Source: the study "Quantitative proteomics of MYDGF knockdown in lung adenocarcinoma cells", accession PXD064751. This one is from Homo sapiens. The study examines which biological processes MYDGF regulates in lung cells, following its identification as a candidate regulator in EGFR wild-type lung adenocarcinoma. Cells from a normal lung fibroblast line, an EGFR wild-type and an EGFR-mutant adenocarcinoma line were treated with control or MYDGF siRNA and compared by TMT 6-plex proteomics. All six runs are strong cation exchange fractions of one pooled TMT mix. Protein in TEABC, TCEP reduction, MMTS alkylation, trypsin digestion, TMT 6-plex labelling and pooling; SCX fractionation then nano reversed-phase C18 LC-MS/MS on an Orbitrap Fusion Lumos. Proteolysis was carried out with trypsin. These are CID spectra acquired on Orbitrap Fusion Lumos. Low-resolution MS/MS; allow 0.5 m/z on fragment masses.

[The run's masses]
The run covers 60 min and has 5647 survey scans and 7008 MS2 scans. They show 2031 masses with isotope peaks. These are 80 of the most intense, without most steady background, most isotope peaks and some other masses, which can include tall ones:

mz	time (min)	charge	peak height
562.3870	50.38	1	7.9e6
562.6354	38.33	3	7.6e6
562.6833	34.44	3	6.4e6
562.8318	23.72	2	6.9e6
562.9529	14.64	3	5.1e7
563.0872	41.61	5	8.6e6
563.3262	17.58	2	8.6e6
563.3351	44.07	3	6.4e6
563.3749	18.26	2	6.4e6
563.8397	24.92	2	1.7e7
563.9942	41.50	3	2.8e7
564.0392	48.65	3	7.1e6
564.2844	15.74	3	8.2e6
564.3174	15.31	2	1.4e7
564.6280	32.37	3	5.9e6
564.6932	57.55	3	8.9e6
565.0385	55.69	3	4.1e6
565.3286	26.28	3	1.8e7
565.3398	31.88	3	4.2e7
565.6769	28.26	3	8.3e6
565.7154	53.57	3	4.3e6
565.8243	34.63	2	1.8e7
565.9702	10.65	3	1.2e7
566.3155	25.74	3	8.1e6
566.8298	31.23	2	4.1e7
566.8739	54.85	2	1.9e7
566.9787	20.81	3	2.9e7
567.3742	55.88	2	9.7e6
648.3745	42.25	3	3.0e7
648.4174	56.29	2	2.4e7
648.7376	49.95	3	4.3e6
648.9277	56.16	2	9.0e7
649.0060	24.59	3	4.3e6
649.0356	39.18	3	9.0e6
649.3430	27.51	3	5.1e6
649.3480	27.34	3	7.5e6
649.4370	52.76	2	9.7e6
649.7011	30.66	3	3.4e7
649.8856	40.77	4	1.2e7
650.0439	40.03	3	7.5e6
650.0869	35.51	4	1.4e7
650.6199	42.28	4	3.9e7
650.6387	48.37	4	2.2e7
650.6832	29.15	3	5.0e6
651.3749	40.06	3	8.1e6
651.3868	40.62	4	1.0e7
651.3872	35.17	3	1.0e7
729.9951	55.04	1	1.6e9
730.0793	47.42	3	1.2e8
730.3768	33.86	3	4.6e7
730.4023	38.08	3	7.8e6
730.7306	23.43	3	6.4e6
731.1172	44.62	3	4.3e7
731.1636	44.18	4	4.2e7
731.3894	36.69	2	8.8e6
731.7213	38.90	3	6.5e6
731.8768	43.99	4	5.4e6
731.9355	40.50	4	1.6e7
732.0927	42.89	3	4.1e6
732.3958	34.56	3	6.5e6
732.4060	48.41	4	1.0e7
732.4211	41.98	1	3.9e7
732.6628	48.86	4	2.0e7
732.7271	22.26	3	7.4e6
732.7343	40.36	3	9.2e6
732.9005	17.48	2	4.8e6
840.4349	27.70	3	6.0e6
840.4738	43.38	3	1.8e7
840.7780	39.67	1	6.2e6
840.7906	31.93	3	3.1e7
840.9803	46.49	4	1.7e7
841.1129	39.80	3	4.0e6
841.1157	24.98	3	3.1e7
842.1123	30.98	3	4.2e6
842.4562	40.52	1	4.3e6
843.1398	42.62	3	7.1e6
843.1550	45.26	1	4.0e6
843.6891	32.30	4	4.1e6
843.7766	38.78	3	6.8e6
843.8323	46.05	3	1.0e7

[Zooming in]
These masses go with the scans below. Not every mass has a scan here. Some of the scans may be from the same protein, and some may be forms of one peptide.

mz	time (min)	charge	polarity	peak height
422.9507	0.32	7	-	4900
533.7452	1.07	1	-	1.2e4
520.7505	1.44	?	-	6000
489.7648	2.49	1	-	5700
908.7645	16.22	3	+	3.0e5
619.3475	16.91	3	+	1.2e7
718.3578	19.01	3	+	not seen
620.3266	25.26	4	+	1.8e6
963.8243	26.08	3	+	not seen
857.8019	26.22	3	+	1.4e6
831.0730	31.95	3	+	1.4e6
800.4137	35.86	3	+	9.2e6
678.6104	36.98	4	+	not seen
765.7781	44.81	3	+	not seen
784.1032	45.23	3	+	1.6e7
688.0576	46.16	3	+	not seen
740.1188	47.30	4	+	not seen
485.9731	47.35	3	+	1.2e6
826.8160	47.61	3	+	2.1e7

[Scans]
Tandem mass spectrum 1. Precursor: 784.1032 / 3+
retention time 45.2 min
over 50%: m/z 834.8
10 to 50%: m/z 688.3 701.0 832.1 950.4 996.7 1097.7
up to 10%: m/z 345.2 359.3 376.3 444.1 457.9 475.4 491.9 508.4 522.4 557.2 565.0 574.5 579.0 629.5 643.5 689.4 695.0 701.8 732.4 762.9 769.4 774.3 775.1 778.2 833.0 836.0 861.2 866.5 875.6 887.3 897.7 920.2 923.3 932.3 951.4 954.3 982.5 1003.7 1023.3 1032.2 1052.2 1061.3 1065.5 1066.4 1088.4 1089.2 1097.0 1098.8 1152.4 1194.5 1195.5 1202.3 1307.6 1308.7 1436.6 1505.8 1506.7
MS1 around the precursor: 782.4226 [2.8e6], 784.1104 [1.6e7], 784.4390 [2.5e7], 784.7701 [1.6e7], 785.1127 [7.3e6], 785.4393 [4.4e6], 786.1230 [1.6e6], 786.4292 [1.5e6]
Labelled peaks:
359.3	y3
688.3	y6
950.4	y8
1065.5	y9
1194.5	y10
1307.6	y11
1436.6	y12
954.3	y14^2
1003.7	y15^2
345.2	b1
444.1	b2
457.9	b4^2
522.4	b5^2
579.0	b6^2
643.5	b7^2
701.0	b8^2
832.1	b10^2
875.6	b11^2
996.7	b13^2
1032.2	b14^2
1088.4	b15^2
866.5	b11-18^2
778.2	precursor-18^3
689.4	y6 13C
951.4	y8 13C
1066.4	y9 13C
1195.5	y10 13C
1308.7	y11 13C
Assignment: (+229.16)-DVIK(+229.16)EIEDFDSLEALR
Confidence in the match: 99%
From: Ran GTPase-activating protein 1 (RANGAP1, P46060)

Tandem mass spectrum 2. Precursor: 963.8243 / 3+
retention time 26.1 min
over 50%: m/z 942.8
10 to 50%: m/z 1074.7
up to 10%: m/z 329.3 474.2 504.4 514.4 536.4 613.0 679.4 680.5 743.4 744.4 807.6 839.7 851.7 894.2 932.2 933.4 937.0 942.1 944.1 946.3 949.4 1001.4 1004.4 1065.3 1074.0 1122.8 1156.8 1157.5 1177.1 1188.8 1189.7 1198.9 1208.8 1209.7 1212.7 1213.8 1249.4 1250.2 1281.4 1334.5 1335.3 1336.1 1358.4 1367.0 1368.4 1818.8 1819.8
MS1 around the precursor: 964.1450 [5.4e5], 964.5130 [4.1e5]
Labelled peaks:
743.4	y4
536.4	y7^2
1188.8	y19^2
1281.4	y21^2
514.4	b3
1074.0	b18^2
744.4	y4 13C
Assignment: (+229.16)-VANPSGNLTETYVQDRGDGM(+15.99)YK(+229.16)
Confidence in the match: 60%
From: Filamin-A (FLNA, P21333), if the peptide is right

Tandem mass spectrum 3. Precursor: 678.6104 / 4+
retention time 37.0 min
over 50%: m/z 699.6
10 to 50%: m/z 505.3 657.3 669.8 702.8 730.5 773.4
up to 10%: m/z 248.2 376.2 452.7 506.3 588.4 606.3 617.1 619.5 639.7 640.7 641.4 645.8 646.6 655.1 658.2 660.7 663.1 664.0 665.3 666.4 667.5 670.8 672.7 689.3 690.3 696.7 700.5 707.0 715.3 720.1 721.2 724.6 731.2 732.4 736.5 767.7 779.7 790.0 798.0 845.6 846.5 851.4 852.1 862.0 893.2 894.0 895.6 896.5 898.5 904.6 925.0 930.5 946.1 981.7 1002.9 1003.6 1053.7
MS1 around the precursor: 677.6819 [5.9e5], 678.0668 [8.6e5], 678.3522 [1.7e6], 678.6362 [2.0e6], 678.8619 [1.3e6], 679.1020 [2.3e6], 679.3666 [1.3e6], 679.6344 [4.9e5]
Labelled peaks:
376.2	y1
505.3	y2
606.3	y3
845.6	b5
895.6	b13^2
946.1	b14^2
1002.9	b15^2
1053.7	b16^2
588.4	y3-18
506.3	y2 13C
846.5	b5 13C
Assignment: (+229.16)-QNFLLFDM(+15.99)TTHPVTNTTEK(+229.16)
Confidence in the match: 99%
From: Golgi phosphoprotein 3-like (GOLPH3L, Q9H4A5)

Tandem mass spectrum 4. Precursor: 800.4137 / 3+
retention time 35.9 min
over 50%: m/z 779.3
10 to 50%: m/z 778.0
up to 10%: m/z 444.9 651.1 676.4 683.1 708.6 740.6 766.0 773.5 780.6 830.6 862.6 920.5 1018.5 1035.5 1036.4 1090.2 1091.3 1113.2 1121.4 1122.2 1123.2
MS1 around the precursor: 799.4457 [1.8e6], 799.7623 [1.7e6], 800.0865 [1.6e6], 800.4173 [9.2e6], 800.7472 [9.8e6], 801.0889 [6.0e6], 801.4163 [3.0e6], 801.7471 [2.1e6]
Labelled peaks:
740.6	y10^2
862.6	y12^2
676.4	b4
920.5	b6
1035.5	b7
1036.4	b7 13C
Assignment: (+229.16)-AFLDEDDM(+15.99)SLEEIK(+229.16)NR
Confidence in the match: 90%
From: Ankyrin repeat and LEM domain-containing protein 2 (ANKLE2, Q86XL3)

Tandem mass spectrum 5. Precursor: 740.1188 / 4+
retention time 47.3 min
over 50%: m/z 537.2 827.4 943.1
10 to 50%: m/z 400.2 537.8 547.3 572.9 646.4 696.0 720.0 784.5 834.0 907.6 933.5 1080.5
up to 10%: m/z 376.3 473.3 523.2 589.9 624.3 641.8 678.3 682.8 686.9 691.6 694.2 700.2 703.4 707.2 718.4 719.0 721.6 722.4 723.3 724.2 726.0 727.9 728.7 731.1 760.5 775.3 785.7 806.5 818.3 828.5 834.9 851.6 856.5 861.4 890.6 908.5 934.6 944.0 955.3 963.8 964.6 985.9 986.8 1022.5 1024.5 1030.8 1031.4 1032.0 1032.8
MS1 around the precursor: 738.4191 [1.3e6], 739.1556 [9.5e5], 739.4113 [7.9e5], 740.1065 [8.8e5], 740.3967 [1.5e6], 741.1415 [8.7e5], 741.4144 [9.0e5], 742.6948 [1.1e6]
Labelled peaks:
537.2	y7^2
760.5	y11^2
834.0	y12^2
890.6	y13^2
646.4	b11^2
720.0	b12^2
943.1	b16^2
1031.4	b9-18
Assignment: (+42.01)-M(+15.99)DAVNAFNQELFSLMDM(+15.99)K(+229.16)PPISR
Confidence in the match: 75%
Runners-up: (+42.01)-M(+15.99)DAVNAFNQELFSLM(+15.99)DMK(+229.16)PPISR 15%
Localization is not certain.
From: SR-related and CTD-associated factor 4 (SCAF4, O95104)

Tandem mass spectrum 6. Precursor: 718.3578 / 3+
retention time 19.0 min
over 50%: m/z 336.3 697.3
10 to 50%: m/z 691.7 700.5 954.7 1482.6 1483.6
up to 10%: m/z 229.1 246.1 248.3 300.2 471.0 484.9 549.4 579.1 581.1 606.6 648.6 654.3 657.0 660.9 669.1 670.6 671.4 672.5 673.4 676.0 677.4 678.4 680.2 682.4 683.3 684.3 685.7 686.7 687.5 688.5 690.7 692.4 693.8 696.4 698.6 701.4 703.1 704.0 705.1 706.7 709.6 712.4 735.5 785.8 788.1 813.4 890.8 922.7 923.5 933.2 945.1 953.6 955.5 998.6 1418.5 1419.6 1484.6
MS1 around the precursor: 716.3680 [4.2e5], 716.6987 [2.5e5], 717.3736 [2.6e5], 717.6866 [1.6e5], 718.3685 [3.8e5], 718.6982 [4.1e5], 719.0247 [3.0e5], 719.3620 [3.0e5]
Labelled peaks:
684.3	y5
813.4	y6
1482.6	y12
229.1	b2^2
671.4	b4
336.3	b4^2
484.9	b7^2
549.4	b8^2
606.6	b9^2
735.5	b11^2
785.8	b12^2
654.3	b4-17
712.4	precursor-18^3
672.5	b4 13C
1483.6	y12 13C
Assignment: (+229.16)-ARVDPTVENEETFM(+15.99)NR
Confidence in the match: 99%
From: Mortality factor 4-like protein 1 (MORF4L1, Q9UBU8)

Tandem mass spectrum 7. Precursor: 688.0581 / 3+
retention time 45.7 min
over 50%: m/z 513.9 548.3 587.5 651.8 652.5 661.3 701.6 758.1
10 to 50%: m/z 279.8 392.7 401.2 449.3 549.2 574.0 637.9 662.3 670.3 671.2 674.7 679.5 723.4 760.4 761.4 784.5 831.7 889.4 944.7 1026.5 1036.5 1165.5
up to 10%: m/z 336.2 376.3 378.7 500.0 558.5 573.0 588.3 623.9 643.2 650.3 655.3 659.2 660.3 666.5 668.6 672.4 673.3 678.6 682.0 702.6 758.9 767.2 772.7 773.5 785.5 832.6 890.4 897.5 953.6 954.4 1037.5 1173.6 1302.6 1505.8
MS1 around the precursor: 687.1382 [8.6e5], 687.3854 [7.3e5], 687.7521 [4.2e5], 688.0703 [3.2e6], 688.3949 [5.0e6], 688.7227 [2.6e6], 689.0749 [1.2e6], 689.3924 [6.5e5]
Labelled peaks:
401.2	y3
548.3	y4
661.3	y5
760.4	y6
889.4	y7
1036.5	y8
1165.5	y9
558.5	b3
279.8	b3^2
336.2	b4^2
784.5	b5
392.7	b5^2
897.5	b6
449.3	b6^2
1026.5	b7
513.9	b7^2
1173.6	b8
587.5	b8^2
1302.6	b9
651.8	b9^2
701.6	b10^2
758.1	b11^2
831.7	b12^2
944.7	b14^2
682.0	precursor-18^3
549.2	y4 13C
662.3	y5 13C
761.4	y6 13C
785.5	b5 13C
890.4	y7 13C
1037.5	y8 13C
Assignment: (+229.16)-RGDLIIEFEVIFPER
Confidence in the match: 99%
From: DnaJ homolog subfamily B member 1 (DNAJB1, P25685)

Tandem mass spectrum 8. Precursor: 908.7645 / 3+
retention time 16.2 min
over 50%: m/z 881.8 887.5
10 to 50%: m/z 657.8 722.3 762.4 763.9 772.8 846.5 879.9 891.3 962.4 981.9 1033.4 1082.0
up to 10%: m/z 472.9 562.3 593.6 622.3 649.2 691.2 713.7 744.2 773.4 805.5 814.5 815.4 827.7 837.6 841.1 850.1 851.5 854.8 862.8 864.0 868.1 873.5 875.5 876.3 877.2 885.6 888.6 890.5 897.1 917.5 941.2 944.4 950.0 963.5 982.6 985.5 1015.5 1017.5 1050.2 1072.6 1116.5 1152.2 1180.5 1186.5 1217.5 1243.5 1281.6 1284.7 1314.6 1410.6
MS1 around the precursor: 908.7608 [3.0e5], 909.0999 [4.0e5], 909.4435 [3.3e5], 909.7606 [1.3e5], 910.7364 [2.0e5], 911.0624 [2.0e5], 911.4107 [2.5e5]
Labelled peaks:
562.3	y5
691.2	y6
762.4	y7
962.4	y9
1033.4	y10
1180.5	y11
1281.6	y12
1410.6	y13
1015.5	b8
1072.6	b9
1186.5	b10
622.3	b11^2
1314.6	b12
657.8	b12^2
722.3	b13^2
772.8	b14^2
881.8	b16^2
917.5	b17^2
763.9	b14-18^2
846.5	b15^2 or y17-18^2
891.3	y8 or y18^2
981.9	b18^2 or y20-18^2
1082.0	b20^2 or y22-18^2
963.5	y9 13C
Assignment: (+229.16)-ARSEAAEAGNGAETM(+15.99)AAEAESAQTR
Confidence in the match: 99%
From: A-kinase anchor protein 8 (AKAP8, O43823)

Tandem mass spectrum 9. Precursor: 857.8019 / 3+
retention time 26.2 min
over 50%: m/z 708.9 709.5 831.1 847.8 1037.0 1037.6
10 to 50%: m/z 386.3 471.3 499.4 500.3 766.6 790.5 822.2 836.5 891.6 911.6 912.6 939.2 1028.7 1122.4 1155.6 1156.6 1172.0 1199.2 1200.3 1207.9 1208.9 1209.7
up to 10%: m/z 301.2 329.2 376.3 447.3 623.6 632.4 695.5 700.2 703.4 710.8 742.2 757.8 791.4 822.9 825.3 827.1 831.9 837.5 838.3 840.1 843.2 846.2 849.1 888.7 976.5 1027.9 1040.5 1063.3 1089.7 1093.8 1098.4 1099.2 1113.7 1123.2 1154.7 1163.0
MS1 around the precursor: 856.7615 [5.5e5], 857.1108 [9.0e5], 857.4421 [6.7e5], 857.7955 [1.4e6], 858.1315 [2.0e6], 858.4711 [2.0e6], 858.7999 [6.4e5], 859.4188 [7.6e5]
Labelled peaks:
376.3	y1
447.3	y2
632.4	y4
703.4	y5
790.5	y6
976.5	y8
1089.7	y9
623.6	y10^2
708.9	y12^2
766.6	y13^2
831.1	y14^2
888.7	y15^2
939.2	y16^2
1037.0	y18^2
1093.8	y19^2
1122.4	y20^2
329.2	b1
386.3	b2
499.4	b3
695.5	b5
911.6	b7
1040.5	b8
1155.6	b9
742.2	b12^2
827.1	b14^2
891.6	b15^2
1063.3	b19^2
301.2	a1
471.3	a3
791.4	y6 13C
912.6	b7 13C
1156.6	b9 13C
Assignment: (+229.16)-VGIPVTDEN(+0.98)GNRLGESANAAK(+229.16)
Confidence in the match: 95%
From: Sideroflexin-1 (SFXN1, Q9H9B4)

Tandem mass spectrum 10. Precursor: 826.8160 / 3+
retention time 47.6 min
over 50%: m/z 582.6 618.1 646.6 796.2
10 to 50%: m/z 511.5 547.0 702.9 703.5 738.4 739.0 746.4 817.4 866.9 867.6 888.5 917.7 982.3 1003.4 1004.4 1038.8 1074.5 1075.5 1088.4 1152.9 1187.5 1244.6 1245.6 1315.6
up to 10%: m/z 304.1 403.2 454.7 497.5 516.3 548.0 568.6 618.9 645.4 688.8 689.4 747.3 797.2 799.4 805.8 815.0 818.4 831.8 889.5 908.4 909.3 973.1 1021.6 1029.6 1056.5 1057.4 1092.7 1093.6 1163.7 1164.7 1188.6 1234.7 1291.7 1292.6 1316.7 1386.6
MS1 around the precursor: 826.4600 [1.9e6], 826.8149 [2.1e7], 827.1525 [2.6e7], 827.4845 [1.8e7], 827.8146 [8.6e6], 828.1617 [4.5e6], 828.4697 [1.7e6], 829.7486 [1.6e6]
Labelled peaks:
304.1	y2
403.2	y3
516.3	y4
645.4	y5
746.4	y6
817.4	y7
888.5	y8
1003.4	y9
1074.5	y10
1187.5	y11
1244.6	y12
1315.6	y13
1386.6	y14
1021.6	b8
511.5	b8^2
1092.7	b9
547.0	b9^2
1163.7	b10
582.6	b10^2
1234.7	b11
618.1	b11^2
1291.7	b12
646.6	b12^2
702.9	b13^2
738.4	b14^2
796.2	b15^2
866.9	b17^2
917.7	b18^2
982.3	b19^2
1038.8	b20^2
1088.4	b21^2
1152.9	b22^2
799.4	y7-18
1056.5	y10-18
973.1	b19-18^2
1029.6	b20-18^2
747.3	y6 13C
818.4	y7 13C
889.5	y8 13C
1004.4	y9 13C
1075.5	y10 13C
1093.6	b9 13C
1164.7	b10 13C
1188.6	y11 13C
1245.6	y12 13C
1292.6	b12 13C
1316.7	y13 13C
Assignment: (+229.16)-LRAPGALLAAAGLADAATEIVER
Confidence in the match: 99%
From: Vacuolar protein sorting-associated protein 51 homolog (VPS51, Q9UID3)

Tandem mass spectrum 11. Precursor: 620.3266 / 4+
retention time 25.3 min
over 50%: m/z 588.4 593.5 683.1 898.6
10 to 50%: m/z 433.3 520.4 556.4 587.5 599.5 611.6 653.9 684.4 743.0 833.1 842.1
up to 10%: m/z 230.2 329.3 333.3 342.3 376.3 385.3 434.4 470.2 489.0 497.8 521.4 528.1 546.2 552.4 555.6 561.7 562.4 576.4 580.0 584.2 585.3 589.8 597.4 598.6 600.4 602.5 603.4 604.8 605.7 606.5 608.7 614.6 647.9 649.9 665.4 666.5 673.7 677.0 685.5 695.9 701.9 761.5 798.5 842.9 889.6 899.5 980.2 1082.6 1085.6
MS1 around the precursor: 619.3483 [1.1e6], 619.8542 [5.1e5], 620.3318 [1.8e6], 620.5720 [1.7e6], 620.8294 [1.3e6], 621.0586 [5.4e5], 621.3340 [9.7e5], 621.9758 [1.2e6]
Labelled peaks:
376.3	y1
433.3	y2
520.4	y3
342.3	y4^2
649.9	b10^2
743.0	b12^2
842.1	b14^2
898.6	b15^2
980.2	b16^2
665.4	y4-18
833.1	b14-18^2
889.6	b15-18^2
434.4	y2 13C
521.4	y3 13C
666.5	y4-18 13C
Assignment: (+229.16)-THSVN(+0.98)GITEEADPTIYSGK(+229.16)
Confidence in the match: 80%
From: Cold shock domain-containing protein E1 (CSDE1, O75534), if the peptide is right

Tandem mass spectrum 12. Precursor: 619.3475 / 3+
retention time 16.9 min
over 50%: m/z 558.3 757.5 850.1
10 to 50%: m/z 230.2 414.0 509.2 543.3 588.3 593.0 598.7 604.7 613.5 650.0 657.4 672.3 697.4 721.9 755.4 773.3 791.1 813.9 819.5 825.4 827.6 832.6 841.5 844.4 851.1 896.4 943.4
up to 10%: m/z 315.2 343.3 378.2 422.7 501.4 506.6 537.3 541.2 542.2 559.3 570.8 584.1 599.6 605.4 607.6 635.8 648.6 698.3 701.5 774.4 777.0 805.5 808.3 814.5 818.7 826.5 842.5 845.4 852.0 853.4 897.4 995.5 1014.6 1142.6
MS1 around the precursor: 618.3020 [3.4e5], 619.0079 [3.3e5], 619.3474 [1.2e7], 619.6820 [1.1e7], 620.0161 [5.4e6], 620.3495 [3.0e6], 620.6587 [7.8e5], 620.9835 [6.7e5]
Labelled peaks:
558.3	y6
506.6	y10^2
542.2	y11^2
593.0	y12^2
657.4	y13^2
721.9	y14^2
757.5	y15^2
343.3	b1
543.3	b3
672.3	b4
773.3	b5
844.4	b6
943.4	b7
1014.6	b8
1142.6	b9
650.0	b10^2
791.1	b14^2
841.5	b15^2
541.2	y6-17
825.4	y8-17
896.4	y9-17
995.5	y10-17
832.6	b15-18^2
315.2	a1
755.4	b13^2 or b5-18
613.5	precursor-18^3
559.3	y6 13C
774.4	b5 13C
826.5	y8-17 13C
845.4	b6 13C
897.4	y9-17 13C
Assignment: (+229.16)-IAEETAVAQRPGGATR
Confidence in the match: 99%
From: Golgin subfamily A member 1 (GOLGA1, Q92805)

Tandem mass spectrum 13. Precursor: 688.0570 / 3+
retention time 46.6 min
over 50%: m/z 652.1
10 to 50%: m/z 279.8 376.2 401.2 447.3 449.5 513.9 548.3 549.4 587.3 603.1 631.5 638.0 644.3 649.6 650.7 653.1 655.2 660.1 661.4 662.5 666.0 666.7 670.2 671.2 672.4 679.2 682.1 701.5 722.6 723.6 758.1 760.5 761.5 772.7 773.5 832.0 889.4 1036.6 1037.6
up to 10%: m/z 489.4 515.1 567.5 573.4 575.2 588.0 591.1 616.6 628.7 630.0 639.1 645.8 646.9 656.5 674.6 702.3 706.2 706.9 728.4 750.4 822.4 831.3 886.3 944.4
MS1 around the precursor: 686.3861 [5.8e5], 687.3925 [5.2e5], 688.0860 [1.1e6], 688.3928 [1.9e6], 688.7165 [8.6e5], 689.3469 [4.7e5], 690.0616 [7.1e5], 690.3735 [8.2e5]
The same precursor as scan 7. Recurring here: that scan's b11^2, b12^2, y3, y4, y5, y6, y7 and y8.
Labelled peaks:
401.2	y3
548.3	y4
661.4	y5
760.5	y6
889.4	y7
1036.6	y8
279.8	b3^2
449.5	b6^2
513.9	b7^2
587.3	b8^2
652.1	b9^2
701.5	b10^2
758.1	b11^2
832.0	b12^2
682.1	precursor-18^3
549.4	y4 13C
662.5	y5 13C
761.5	y6 13C
1037.6	y8 13C
Assignment: (+229.16)-RGDLIIEFEVIFPER
Confidence in the match: 99%
From: DnaJ homolog subfamily B member 1 (DNAJB1, P25685)

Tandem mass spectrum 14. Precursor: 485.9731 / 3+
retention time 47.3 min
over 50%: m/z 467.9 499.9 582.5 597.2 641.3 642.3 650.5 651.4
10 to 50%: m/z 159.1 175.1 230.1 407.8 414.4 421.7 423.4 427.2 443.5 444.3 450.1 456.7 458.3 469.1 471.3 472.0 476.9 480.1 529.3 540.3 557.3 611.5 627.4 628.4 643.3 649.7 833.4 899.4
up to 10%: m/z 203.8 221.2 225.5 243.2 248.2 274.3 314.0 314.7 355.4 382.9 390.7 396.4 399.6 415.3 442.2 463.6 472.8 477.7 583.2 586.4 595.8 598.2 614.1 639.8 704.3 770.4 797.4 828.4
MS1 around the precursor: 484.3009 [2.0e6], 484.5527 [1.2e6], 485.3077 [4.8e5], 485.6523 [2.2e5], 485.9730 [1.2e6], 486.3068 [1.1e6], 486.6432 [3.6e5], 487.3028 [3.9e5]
Labelled peaks:
175.1	y1
444.3	y3
557.3	y4
628.4	y5
314.7	y5^2
407.8	y6^2
499.9	y8^2
458.3	b2
529.3	b3
642.3	b4
828.4	b5
899.4	b6
641.3	b9^2
427.2	y3-17
540.3	y4-17
480.1	precursor-18^3
159.1	immonium W
643.3	b4 13C
Assignment: (+229.16)-LDALWALLRR
Confidence in the match: 99%
From: Anthrax toxin receptor 2 (ANTXR2, P58335)

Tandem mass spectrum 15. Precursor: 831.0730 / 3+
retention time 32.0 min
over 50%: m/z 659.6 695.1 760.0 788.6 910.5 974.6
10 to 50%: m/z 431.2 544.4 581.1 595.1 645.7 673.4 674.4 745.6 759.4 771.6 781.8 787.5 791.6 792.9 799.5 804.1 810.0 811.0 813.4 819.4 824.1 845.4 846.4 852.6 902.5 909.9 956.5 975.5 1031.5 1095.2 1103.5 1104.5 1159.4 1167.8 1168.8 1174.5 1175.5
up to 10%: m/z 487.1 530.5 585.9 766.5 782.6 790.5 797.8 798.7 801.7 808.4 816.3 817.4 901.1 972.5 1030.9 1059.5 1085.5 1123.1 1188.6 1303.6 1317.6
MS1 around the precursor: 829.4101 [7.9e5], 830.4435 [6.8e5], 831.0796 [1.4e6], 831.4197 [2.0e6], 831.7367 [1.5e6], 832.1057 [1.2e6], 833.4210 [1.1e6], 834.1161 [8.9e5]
Labelled peaks:
431.2	y3
544.4	y4
673.4	y5
788.6	y6
845.4	y7
1103.5	y9
1174.5	y10
1303.6	y11
487.1	b5^2
1059.5	b6
530.5	b6^2
1188.6	b7
595.1	b7^2
1317.6	b8
659.6	b8^2
695.1	b9^2
759.4	b10^2
824.1	b11^2
852.6	b12^2
909.9	b13^2
1095.2	b16^2
1159.4	b17^2
956.5	y8-18
1085.5	y9-18
901.1	b13-18^2
974.6	b14^2 or y8
674.4	y5 13C
846.4	y7 13C
1104.5	y9 13C
1175.5	y10 13C
Assignment: (+229.16)-RYYFLSEEAEEGDELQQR
Confidence in the match: 99%
From: Protein Hook homolog 2 (HOOK2, Q96ED9)

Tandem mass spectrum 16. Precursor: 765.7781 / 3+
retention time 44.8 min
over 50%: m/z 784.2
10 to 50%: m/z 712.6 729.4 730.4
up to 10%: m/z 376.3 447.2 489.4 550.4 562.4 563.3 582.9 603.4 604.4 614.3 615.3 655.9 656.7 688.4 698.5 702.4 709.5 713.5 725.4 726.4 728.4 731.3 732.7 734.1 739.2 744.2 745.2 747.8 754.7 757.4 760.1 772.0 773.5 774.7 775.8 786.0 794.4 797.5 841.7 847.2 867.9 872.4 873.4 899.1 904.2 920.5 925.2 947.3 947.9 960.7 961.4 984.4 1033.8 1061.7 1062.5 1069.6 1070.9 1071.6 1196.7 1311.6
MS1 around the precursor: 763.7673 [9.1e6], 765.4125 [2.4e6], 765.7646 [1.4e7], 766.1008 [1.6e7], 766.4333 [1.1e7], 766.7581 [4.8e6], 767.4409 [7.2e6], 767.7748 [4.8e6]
Labelled peaks:
376.3	y1
603.4	y3
702.4	y4
920.5	y6
1196.7	y8
784.2	y11^2
841.7	y12^2
614.3	b4
729.4	b5
550.4	b8^2
688.4	b10^2
797.5	b12^2
847.2	b13^2
904.2	b14^2
960.7	b15^2
725.4	y10-18^2
604.4	y3 13C
615.3	b4 13C
730.4	b5 13C
Assignment: (+229.16)-VGIDDVRDYLFAVNIK(+229.16)
Confidence in the match: 99%
From: Cap-specific mRNA (nucleoside-2'-O-)-methyltransferase 1 (CMTR1, Q8N1G2)

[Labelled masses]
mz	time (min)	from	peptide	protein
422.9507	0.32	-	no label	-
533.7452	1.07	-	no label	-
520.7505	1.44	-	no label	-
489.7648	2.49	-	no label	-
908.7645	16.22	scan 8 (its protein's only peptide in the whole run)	(+229.16)-ARSEAAEAGNGAETM(+15.99)AAEAESAQTR	AKAP8 (rests on one peptide)
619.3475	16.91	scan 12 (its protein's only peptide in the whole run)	(+229.16)-IAEETAVAQRPGGATR	GOLGA1 (rests on one peptide)
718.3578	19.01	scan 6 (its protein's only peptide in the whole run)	(+229.16)-ARVDPTVENEETFM(+15.99)NR	MORF4L1 (rests on one peptide)
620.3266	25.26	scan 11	(+229.16)-THSVN(+0.98)GITEEADPTIYSGK(+229.16) (uncertain)	CSDE1, if the peptide is right
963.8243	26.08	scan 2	(+229.16)-VANPSGNLTETYVQDRGDGM(+15.99)YK(+229.16) (uncertain)	FLNA, if the peptide is right
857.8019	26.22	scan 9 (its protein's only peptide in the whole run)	(+229.16)-VGIPVTDEN(+0.98)GNRLGESANAAK(+229.16)	SFXN1 (rests on one peptide)
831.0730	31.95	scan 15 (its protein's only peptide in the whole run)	(+229.16)-RYYFLSEEAEEGDELQQR	HOOK2 (rests on one peptide)
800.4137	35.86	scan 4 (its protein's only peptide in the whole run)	(+229.16)-AFLDEDDM(+15.99)SLEEIK(+229.16)NR	ANKLE2 (rests on one peptide)
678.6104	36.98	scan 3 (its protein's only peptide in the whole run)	(+229.16)-QNFLLFDM(+15.99)TTHPVTNTTEK(+229.16)	GOLPH3L (rests on one peptide)
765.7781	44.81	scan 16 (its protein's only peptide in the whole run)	(+229.16)-VGIDDVRDYLFAVNIK(+229.16)	CMTR1 (rests on one peptide)
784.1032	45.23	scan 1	(+229.16)-DVIK(+229.16)EIEDFDSLEALR	RANGAP1
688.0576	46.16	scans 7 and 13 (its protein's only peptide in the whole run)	(+229.16)-RGDLIIEFEVIFPER	DNAJB1 (rests on one peptide)
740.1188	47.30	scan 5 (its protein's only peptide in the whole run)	(+42.01)-M(+15.99)DAVNAFNQELFSLMDM(+15.99)K(+229.16)PPISR (site uncertain)	SCAF4 (rests on one peptide)
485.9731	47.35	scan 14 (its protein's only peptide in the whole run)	(+229.16)-LDALWALLRR	ANTXR2 (rests on one peptide)
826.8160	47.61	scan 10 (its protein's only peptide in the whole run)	(+229.16)-LRAPGALLAAAGLADAATEIVER	VPS51 (rests on one peptide)